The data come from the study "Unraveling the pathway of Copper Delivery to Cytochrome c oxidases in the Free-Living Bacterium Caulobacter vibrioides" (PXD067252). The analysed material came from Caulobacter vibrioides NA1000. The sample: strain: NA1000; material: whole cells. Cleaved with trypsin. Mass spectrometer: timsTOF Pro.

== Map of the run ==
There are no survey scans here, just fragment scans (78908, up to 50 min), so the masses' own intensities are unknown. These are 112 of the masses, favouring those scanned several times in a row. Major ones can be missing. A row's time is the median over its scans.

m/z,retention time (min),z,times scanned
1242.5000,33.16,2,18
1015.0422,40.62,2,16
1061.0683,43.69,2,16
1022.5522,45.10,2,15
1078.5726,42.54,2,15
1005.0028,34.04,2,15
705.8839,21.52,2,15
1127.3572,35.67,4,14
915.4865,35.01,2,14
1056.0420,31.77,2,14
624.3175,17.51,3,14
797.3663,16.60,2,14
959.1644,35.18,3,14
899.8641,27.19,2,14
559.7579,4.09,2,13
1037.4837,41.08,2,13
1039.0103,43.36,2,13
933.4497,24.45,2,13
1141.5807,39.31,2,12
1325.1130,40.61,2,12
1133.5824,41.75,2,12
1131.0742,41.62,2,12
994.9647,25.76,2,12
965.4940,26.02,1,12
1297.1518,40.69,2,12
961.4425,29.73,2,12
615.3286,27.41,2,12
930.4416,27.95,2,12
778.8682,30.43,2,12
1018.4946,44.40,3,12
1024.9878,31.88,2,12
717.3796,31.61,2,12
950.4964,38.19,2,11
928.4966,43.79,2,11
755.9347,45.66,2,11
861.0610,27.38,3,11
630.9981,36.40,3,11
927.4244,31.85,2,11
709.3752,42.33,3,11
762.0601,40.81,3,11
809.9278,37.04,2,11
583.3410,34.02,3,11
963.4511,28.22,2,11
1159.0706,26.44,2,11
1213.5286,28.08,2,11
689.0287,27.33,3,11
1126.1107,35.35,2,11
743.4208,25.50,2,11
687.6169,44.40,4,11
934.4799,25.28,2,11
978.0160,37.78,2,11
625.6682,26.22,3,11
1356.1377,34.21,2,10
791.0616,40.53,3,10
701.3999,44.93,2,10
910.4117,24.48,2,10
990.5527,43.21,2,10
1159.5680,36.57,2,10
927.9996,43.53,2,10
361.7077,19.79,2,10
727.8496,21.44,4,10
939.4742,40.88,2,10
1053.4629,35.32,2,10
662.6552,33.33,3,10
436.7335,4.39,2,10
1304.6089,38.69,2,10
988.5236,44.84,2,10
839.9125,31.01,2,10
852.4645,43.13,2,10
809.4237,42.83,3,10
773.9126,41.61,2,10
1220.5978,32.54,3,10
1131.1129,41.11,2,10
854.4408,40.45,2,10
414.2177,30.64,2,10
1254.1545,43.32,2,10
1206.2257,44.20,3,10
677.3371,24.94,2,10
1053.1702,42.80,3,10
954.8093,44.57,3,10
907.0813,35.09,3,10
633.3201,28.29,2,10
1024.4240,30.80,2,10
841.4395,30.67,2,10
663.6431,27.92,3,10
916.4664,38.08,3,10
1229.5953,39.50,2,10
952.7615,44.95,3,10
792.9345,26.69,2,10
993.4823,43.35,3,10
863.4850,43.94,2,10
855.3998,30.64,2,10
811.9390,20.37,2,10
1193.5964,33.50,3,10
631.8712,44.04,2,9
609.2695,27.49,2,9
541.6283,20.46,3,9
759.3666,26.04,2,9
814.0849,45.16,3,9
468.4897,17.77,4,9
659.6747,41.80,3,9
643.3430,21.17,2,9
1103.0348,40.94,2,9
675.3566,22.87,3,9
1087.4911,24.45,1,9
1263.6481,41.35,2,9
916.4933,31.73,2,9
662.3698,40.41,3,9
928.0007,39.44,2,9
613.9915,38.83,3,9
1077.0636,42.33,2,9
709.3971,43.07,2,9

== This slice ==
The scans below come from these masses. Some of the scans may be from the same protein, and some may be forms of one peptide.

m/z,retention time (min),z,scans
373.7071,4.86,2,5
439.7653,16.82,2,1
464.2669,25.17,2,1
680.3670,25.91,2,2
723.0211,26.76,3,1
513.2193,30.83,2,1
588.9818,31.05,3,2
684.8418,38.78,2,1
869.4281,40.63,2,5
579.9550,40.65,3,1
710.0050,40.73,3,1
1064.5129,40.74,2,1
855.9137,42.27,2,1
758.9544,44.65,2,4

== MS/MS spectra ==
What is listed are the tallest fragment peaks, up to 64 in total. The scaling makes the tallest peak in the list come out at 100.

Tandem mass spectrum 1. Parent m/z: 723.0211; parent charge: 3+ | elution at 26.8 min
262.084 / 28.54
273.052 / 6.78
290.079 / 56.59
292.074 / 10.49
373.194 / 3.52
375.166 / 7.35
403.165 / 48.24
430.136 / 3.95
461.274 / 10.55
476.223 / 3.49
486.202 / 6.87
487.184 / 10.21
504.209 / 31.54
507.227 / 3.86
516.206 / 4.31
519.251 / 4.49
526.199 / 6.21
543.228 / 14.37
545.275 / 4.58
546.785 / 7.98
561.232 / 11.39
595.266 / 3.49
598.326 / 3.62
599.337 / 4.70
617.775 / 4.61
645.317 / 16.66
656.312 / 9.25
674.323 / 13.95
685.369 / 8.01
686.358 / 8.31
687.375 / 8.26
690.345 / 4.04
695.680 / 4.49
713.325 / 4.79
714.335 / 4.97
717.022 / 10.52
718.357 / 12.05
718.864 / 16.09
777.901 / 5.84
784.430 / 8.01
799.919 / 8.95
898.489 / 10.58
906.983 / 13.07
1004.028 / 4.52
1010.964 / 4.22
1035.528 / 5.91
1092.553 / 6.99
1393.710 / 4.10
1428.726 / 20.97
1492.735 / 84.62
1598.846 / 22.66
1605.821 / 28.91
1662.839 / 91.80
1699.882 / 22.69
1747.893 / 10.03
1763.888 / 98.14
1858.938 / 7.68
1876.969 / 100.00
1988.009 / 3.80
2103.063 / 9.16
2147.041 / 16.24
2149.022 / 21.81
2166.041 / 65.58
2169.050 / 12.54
Sequence: C[+57.0215]ELTGIGPM[+15.9949]VGHNVSHSNIK selected as M+1
Confidence: 0.90
Next best: nothing close
Protein: Large ribosomal subunit protein bL28 (rpmB, B8H0R5)
Explained peaks: a_2 (262.084), b_2 (290.079), a_3 (375.166), b_3 (403.165), y_4 (461.274), b_4-18 (486.202), b_4 (504.209), b_5-18 (543.228), y_10^2+ (546.785), b_5 (561.232), y_5 (598.326), b_6-18 (656.312), b_6 (674.323), y_6 (685.369), y_13-64^2+ (686.358), b_7-18 (713.325), p-17^3+ (717.022), y_13^2+ (718.357), y_13^2+ iso1 (718.864), y_7 (784.430), y_8 (898.489), y_9 (1035.528), y_10 (1092.553), y_14-64 (1428.726), y_14 (1492.735), y_16-64 (1598.846), y_15 (1605.821), y_16 (1662.839), y_17-64 (1699.882), y_17 (1763.888), y_18-18 (1858.938), y_18 (1876.969), y_19-18 (1988.009), p (2166.041)

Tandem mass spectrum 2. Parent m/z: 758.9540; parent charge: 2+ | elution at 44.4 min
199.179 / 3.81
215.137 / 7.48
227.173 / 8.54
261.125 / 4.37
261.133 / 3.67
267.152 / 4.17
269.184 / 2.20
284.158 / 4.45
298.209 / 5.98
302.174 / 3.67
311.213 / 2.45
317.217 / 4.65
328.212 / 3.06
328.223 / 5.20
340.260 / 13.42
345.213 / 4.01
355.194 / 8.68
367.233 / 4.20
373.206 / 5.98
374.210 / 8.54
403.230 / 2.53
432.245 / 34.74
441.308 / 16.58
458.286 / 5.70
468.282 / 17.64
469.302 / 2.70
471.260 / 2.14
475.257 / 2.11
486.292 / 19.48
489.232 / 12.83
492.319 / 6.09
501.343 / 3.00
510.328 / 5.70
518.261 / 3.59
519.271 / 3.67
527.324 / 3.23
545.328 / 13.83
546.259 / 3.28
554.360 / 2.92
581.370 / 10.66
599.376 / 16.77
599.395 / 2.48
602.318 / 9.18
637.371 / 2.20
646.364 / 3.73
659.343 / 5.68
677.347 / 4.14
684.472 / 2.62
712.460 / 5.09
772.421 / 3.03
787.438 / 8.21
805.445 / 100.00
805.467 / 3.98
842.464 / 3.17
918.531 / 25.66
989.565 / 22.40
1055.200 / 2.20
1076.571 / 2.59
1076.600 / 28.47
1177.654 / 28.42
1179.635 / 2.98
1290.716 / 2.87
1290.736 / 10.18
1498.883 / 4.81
Sequence: unidentified
Seems to contain ions of: ILITSALPYINGIK (2+, m/z 758.46): y_3 (317.217), b_3 (340.260), b_4 (441.308), b_6 (599.376), b_7 (712.460)

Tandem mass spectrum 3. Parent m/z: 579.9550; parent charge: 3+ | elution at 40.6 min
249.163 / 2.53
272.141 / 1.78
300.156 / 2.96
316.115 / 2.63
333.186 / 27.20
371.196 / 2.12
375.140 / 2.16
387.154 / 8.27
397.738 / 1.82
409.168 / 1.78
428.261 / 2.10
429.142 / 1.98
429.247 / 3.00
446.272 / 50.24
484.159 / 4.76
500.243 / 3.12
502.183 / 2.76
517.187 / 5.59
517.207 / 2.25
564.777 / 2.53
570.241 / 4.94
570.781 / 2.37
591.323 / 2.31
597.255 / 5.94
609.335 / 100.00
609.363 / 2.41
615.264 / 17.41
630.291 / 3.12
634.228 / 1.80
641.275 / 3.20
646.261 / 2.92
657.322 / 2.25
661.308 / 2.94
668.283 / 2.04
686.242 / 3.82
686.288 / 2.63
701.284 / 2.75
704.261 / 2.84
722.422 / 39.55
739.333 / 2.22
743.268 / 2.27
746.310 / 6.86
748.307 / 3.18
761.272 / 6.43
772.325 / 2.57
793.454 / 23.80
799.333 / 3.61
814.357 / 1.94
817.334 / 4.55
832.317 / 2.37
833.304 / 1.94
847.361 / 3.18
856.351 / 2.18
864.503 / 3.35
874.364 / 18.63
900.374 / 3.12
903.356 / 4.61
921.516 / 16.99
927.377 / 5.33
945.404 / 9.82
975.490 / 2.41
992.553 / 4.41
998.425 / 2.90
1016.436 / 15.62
Sequence: IGEAEDMAGAAIYLASR
Confidence: 0.99
Next best: nothing close
Protein: D-xylose 1-dehydrogenase (CCNA_01642, A0A0H3C8G0)
Explained peaks: b_3 (300.156), internal-AED (316.115), y_3 (333.186), b_4 (371.196), internal-GEAE (387.154), y_4-18 (428.261), y_4-17 (429.247), y_4 (446.272), b_5 (500.243), y_5-18 (591.323), b_6-18 (597.255), y_5 (609.335), b_6 (615.264), y_6 (722.422), b_7 (746.310), y_7 (793.454), b_8-18 (799.333), b_8 (817.334), b_9-18 (856.351), y_8 (864.503), b_9 (874.364), y_9 (921.516), b_10-18 (927.377), b_10 (945.404), y_10 (992.553), b_11-18 (998.425), b_11 (1016.436)

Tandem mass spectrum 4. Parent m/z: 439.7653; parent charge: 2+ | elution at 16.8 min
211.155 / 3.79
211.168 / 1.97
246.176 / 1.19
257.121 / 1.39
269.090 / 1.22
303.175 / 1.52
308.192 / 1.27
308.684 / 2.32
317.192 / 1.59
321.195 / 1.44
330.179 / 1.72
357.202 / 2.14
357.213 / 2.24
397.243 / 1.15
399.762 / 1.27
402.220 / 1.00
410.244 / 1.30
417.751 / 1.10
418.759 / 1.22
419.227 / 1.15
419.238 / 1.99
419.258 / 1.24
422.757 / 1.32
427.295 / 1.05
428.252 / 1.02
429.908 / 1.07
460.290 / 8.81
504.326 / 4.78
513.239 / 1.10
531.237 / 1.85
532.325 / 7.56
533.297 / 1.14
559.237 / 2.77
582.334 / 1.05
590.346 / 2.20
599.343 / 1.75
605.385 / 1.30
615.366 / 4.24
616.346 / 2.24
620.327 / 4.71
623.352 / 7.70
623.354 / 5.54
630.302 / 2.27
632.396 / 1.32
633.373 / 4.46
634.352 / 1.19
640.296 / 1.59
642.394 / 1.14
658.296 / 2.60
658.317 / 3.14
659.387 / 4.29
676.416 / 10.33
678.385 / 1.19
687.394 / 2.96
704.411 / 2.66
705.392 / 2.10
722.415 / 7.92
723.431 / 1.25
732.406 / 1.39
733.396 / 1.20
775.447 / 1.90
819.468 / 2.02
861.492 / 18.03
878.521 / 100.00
Sequence: RVYITAR
Confidence: 0.99
Next best: nothing close
Protein: D-xylose 1-dehydrogenase (CCNA_01642, A0A0H3C8G0)
Explained peaks: y_5-18^2+ (303.175), b_5^2+ (317.192), y_3-17 (330.179), b_3-17 (402.220), b_3 (419.238), y_4 (460.290), b_4 (532.325), b_5-18 (615.366), b_5-17 (616.346), y_5 (623.352), b_5 (633.373), a_6 (676.416), b_6 (704.411), y_6-17 (705.392), y_6 (722.415), p (878.521)

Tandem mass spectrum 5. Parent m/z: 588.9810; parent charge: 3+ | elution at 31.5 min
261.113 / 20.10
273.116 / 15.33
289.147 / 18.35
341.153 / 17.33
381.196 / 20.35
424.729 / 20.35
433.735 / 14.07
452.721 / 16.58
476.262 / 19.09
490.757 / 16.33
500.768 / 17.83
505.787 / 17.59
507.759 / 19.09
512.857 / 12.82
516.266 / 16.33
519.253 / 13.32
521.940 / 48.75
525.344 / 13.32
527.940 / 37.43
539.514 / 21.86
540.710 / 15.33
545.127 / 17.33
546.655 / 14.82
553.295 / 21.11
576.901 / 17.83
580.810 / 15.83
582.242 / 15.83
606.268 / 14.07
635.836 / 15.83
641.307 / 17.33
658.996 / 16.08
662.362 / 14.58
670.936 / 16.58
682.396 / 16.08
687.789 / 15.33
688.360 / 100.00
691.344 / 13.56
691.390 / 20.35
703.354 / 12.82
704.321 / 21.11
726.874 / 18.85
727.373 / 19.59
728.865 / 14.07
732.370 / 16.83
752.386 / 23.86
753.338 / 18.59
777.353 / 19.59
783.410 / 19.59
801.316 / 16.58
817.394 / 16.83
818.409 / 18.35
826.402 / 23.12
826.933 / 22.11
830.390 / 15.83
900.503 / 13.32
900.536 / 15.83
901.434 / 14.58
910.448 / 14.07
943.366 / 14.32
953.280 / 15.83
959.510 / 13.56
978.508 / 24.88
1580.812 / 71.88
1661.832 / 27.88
Sequence: LAQEGTHQLVVADLDR
Confidence: 0.90
Next best: nothing close
Protein: GGDEF/EAL phosphodiesterase PdeA (pdeA, A0A0H3CDG5)
Explained peaks: y_2-17 (273.116), y_9-18^2+ (505.787), y_12^2+ (662.362), y_6 (688.360), y_13^2+ (726.874), y_13^2+ iso1 (727.373), y_8 (900.503), b_9 (978.508), y_14 (1580.812)

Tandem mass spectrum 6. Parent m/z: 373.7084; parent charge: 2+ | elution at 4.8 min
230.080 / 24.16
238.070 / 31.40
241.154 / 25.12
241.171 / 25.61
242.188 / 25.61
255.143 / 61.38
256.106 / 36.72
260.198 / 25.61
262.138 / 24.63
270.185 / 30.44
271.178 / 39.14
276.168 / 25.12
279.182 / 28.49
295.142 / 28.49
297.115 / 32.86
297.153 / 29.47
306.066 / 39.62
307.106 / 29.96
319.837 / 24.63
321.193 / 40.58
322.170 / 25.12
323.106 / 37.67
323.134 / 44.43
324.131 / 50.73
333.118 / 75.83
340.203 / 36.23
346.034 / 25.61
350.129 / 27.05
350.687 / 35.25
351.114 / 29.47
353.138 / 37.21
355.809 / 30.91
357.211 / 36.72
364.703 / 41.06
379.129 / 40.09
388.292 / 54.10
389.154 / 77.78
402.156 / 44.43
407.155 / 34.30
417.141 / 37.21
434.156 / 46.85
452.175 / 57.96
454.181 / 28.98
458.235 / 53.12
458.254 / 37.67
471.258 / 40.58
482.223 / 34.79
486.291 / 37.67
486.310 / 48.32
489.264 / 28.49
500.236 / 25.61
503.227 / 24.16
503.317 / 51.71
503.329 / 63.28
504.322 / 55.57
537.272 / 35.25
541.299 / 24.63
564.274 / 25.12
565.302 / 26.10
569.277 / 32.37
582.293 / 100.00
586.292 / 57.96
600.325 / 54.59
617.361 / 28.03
Sequence: not identified

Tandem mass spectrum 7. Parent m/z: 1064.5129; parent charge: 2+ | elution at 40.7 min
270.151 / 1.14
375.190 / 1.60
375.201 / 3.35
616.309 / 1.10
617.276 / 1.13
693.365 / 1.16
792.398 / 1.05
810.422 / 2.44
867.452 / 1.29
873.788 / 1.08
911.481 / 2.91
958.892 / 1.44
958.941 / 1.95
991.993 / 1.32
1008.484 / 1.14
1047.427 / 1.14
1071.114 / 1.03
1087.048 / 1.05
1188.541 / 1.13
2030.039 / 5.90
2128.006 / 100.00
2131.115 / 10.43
Sequence: LVWDSLDSDWTGQLHAER
Confidence: 0.60
Next best: nothing close
Protein: Enoyl-CoA hydratase (CCNA_01927, A0A0H3C7R8), if the peptide is right
Explained peaks: y_3 (375.201), y_7-18 (792.398), y_7 (810.422), y_8 (911.481), p (2128.006)

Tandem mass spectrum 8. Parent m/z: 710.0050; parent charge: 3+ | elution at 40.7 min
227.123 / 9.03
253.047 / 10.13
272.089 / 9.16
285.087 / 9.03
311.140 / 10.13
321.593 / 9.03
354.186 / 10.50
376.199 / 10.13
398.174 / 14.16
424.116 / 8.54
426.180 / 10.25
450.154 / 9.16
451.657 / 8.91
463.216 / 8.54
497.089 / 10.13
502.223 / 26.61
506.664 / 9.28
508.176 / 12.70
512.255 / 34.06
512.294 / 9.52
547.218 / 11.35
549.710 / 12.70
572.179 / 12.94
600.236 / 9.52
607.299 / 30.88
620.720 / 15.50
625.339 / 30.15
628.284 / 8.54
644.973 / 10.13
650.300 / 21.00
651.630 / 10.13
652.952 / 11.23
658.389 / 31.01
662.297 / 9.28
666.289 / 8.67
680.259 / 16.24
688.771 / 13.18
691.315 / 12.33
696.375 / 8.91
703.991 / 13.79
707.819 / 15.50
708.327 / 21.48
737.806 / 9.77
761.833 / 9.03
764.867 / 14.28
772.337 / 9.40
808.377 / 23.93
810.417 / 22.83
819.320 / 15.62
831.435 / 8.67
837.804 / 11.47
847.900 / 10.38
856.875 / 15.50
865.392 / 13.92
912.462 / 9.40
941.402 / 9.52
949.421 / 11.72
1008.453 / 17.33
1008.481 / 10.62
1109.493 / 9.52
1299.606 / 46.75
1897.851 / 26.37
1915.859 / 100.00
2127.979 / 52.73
Sequence: LVWDSLDSDWTGQLHAER
Confidence: 0.90
Next best: nothing close
Protein: Enoyl-CoA hydratase (CCNA_01927, A0A0H3C7R8)
Explained peaks: y_4 (512.255), y_5 (625.339), y_11^2+ (650.300), b_6-18 (696.375), y_12^2+ (707.819), y_12^2+ iso1 (708.327), y_7 (810.417), y_15-17^2+ (856.875), y_15^2+ (865.392), y_16-18^2+ (949.421), y_11 (1299.606), y_16-18 (1897.851), y_16 (1915.859)

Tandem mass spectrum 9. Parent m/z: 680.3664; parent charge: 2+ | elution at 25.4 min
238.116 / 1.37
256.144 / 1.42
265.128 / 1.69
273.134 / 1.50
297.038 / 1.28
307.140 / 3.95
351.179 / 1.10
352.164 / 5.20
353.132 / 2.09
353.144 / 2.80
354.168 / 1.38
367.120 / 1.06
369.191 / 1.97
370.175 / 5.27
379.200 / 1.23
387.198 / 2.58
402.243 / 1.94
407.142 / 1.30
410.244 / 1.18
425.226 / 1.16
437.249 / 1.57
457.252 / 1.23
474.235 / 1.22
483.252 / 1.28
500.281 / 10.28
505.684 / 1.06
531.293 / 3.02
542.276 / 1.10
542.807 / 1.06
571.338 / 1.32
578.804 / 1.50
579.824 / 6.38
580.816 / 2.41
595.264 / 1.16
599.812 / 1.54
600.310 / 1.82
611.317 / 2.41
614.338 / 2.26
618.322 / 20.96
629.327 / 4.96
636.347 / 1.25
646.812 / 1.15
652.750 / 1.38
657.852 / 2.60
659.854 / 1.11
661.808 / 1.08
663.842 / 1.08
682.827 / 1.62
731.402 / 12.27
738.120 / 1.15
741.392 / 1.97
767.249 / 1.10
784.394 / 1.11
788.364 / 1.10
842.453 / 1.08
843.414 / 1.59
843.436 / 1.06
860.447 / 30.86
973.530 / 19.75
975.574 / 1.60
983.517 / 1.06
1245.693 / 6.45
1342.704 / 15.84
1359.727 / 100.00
Sequence: unknown

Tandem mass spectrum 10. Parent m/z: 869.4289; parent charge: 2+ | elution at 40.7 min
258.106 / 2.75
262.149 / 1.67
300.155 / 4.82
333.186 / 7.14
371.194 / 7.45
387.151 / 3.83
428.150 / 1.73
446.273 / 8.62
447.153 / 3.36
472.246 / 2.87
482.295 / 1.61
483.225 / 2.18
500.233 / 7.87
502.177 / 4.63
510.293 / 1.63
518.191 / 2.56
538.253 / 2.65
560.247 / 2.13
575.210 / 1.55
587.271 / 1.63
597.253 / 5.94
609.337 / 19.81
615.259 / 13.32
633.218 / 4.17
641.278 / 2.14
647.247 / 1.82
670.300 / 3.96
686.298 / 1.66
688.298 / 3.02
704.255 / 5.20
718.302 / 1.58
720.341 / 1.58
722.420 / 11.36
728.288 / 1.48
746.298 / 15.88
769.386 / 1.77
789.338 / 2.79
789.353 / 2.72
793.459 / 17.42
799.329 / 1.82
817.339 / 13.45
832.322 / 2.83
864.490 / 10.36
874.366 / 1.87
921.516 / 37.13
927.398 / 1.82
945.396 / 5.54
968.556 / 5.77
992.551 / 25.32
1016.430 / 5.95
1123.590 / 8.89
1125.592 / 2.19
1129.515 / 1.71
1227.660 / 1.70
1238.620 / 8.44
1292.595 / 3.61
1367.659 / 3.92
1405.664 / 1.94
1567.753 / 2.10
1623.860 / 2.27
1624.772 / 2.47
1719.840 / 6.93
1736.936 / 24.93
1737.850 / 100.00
Same neutral mass as scan 3, at another charge and at about the same time. Shared peaks include that scan's y_3, y_4, y_5, y_6, y_7, y_8, y_9 and y_10.
Sequence: IGEAEDMAGAAIYLASR
Confidence: 0.99
Next best: nothing close
Protein: D-xylose 1-dehydrogenase (CCNA_01642, A0A0H3C8G0)
Explained peaks: internal-GEA (258.106), y_2 (262.149), b_3 (300.155), y_3 (333.186), b_4 (371.194), internal-GEAE (387.151), y_4 (446.273), internal-AEDM (447.153), b_5 (500.233), b_6-18 (597.253), y_5 (609.337), b_6 (615.259), a_7 (718.302), y_6 (722.420), b_7-18 (728.288), b_7 (746.298), a_8 (789.338), y_7 (793.459), b_8-18 (799.329), b_8 (817.339), y_8 (864.490), b_9 (874.366), y_9 (921.516), b_10-18 (927.398), b_10 (945.396), y_10 (992.551), b_11 (1016.430), y_11 (1123.590), b_12 (1129.515), y_12 (1238.620), b_13 (1292.595), y_13 (1367.659), b_14 (1405.664), y_15 (1567.753), y_16 (1624.772), p (1737.850)
Likely also present: IPEAVQMPNLIEVQR (2+, m/z 868.97): b_5 (510.293), b_7 (769.386), y_8 (968.556), y_14 (1623.860)

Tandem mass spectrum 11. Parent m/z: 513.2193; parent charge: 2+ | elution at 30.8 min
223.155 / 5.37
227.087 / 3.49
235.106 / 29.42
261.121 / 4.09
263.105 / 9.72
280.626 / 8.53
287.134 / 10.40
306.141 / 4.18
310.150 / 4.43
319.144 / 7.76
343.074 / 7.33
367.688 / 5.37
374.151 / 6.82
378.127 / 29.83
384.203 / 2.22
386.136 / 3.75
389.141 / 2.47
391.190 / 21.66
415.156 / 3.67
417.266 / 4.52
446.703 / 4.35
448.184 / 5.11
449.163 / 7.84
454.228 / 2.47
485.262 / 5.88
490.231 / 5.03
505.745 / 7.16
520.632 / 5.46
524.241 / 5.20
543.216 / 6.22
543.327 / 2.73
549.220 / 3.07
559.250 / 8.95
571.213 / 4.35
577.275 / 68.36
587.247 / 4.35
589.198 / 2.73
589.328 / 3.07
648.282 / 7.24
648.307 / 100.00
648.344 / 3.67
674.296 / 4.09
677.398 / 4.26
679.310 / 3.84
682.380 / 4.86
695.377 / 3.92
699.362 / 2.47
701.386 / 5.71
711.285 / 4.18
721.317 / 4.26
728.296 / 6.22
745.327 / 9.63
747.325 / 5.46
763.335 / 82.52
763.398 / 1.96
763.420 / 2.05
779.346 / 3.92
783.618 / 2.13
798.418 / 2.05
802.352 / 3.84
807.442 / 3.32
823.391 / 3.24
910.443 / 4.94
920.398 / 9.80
Sequence: DFDAWSER
Confidence: 0.99
Next best: nothing close
Protein: Dihydrofolate synthase/folylpolyglutamate synthase (CCNA_03655, A0A0H3CDY1)
Explained peaks: a_2 (235.106), b_2 (263.105), y_4-17^2+ (280.626), y_2-17 (287.134), b_3 (378.127), y_3 (391.190), y_7-18^2+ (446.703), b_4 (449.163), y_4 (577.275), y_5 (648.307), y_6-18 (745.327), y_6 (763.335)

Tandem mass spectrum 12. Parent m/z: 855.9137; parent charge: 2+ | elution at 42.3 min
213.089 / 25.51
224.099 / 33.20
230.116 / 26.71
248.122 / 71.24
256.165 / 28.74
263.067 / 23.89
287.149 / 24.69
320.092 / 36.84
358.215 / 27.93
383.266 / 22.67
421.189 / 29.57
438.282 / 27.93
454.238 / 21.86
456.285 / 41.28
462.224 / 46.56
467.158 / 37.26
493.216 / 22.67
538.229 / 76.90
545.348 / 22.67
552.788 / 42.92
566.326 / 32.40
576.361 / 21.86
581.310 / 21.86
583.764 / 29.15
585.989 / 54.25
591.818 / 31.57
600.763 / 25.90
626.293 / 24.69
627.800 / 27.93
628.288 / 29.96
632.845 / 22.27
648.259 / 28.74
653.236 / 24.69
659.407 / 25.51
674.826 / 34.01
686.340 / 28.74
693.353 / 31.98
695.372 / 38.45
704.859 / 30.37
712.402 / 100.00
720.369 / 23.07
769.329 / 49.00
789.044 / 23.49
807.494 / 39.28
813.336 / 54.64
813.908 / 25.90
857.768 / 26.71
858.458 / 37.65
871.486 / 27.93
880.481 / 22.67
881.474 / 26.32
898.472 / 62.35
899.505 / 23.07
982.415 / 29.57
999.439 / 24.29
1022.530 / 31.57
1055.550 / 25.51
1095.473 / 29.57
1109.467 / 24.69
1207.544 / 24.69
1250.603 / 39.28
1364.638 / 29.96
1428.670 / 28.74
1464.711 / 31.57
Sequence: LAAISQQWFGM[+15.9949]DVTQ
Confidence: 0.99
Next best: nothing close
Protein: Cystine-binding protein (CCNA_01508, A0A0H3C890)
Explained peaks: y_2-18 (230.116), y_2 (248.122), b_3 (256.165), internal-GM[+15.9949]D (320.092), b_5 (456.285), y_4 (462.224), b_6-18 (566.326), y_6-18 (648.259), b_7-17 (695.372), b_7 (712.402), y_7 (813.336), b_8-18 (880.481), b_8 (898.472), y_8-17 (982.415), y_8 (999.439), y_9-18 (1109.467), b_12 (1364.638)

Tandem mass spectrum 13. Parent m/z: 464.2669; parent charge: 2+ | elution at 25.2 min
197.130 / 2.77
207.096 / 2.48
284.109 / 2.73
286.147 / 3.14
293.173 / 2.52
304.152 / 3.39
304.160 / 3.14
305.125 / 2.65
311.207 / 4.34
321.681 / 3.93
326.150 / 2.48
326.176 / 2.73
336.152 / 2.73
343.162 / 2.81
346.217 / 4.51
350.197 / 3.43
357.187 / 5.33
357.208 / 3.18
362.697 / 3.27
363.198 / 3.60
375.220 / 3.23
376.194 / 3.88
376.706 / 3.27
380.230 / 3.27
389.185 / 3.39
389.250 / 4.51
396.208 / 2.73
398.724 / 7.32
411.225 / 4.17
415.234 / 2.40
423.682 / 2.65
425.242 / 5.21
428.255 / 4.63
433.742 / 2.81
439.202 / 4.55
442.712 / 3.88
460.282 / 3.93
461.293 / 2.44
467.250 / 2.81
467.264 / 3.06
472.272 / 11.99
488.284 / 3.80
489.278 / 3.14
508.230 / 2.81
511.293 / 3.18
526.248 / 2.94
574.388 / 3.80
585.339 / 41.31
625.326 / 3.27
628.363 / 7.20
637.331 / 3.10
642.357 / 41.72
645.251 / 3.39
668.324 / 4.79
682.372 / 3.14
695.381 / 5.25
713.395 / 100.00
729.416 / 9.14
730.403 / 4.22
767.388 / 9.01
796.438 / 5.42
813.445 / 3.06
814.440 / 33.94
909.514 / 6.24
Sequence: LTAGPLAER
Confidence: 0.99
Next best: nothing close
Protein: Dihydrofolate synthase/folylpolyglutamate synthase (CCNA_03655, A0A0H3CDY1)
Explained peaks: b_2-18 (197.130), y_2-18 (286.147), y_5^2+ (293.173), y_2 (304.160), y_6^2+ (321.681), y_3-18 (357.187), y_8-18^2+ (398.724), internal-PLAE (411.225), y_4 (488.284), y_5 (585.339), y_6-17 (625.326), y_6 (642.357), y_7-18 (695.381), y_7 (713.395), y_8-18 (796.438), y_8 (814.440)

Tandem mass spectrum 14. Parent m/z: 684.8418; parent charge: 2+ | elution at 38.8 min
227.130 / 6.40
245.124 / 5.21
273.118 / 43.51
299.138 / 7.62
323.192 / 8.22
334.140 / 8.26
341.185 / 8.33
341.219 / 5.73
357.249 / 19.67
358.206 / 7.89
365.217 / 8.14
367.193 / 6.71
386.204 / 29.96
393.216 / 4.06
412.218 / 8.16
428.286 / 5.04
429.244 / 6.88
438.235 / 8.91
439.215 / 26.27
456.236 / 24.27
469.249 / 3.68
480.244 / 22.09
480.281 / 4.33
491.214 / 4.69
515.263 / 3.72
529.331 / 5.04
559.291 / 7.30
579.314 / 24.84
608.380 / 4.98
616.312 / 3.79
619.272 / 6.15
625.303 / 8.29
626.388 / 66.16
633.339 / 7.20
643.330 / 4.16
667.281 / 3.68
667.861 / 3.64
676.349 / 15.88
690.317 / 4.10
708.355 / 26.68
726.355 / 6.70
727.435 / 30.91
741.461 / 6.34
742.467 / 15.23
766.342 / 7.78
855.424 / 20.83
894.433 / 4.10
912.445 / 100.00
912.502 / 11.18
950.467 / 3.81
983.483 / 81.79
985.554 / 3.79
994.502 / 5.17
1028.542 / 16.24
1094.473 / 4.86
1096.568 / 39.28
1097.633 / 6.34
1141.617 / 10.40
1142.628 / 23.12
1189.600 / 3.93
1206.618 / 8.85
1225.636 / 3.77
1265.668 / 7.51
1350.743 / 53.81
Sequence: SGQLAGFEVDFAK
Confidence: 0.99
Next best: nothing close
Protein: Cystine-binding protein (CCNA_01508, A0A0H3C890)
Explained peaks: a_3 (245.124), b_3 (273.118), internal-GFE (334.140), a_4 (358.206), y_3 (365.217), b_4 (386.204), y_4 (480.244), internal-FEVD (491.214), y_5 (579.314), y_6 (708.355), y_7 (855.424), y_8-18 (894.433), y_8 (912.445), y_9 (983.483), y_10 (1096.568), y_11-18 (1206.618)
Likely also present: QVLDWTPTAPLK (2+, m/z 684.88): b_3 (341.219), y_3 (357.249), y_4 (428.286), y_5 (529.331), y_6 (626.388), y_7 (727.435), y_9 (1028.542), y_10 (1141.617)

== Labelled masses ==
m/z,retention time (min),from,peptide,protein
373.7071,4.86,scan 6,unknown,-
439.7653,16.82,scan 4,RVYITAR,D-xylose 1-dehydrogenase (A0A0H3C8G0)
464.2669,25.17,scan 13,LTAGPLAER,Dihydrofolate synthase/folylpolyglutamate synthase (A0A0H3CDY1)
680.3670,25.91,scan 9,unknown,-
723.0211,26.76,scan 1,C[+57.0215]ELTGIGPM[+15.9949]VGHNVSHSNIK selected as M+1,rpmB
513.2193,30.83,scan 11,DFDAWSER,Dihydrofolate synthase/folylpolyglutamate synthase (A0A0H3CDY1)
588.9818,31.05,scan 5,LAQEGTHQLVVADLDR,pdeA
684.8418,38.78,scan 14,SGQLAGFEVDFAK,Cystine-binding protein (A0A0H3C890)
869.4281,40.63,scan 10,IGEAEDMAGAAIYLASR,D-xylose 1-dehydrogenase (A0A0H3C8G0)
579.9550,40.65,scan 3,IGEAEDMAGAAIYLASR,D-xylose 1-dehydrogenase (A0A0H3C8G0)
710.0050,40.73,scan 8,LVWDSLDSDWTGQLHAER,Enoyl-CoA hydratase (A0A0H3C7R8)
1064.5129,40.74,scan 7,LVWDSLDSDWTGQLHAER (uncertain),"Enoyl-CoA hydratase (A0A0H3C7R8), if the peptide is right"
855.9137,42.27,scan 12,LAAISQQWFGM[+15.9949]DVTQ,Cystine-binding protein (A0A0H3C890)
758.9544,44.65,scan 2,unknown,-

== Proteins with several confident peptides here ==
- Scans 3, 4 and 10: 2 peptides of D-xylose 1-dehydrogenase (CCNA_01642, A0A0H3C8G0). These scans cover residues 36-42 and 219-235 of its 255 residues.
- Scans 11 and 13: 2 peptides of Dihydrofolate synthase/folylpolyglutamate synthase (CCNA_03655, A0A0H3CDY1). These scans cover residues 224-231 and 295-303 of its 437 residues.
- Scans 12 and 14: 2 peptides of Cystine-binding protein (CCNA_01508, A0A0H3C890). These scans cover residues 58-70 and 247-261 of its 261 residues.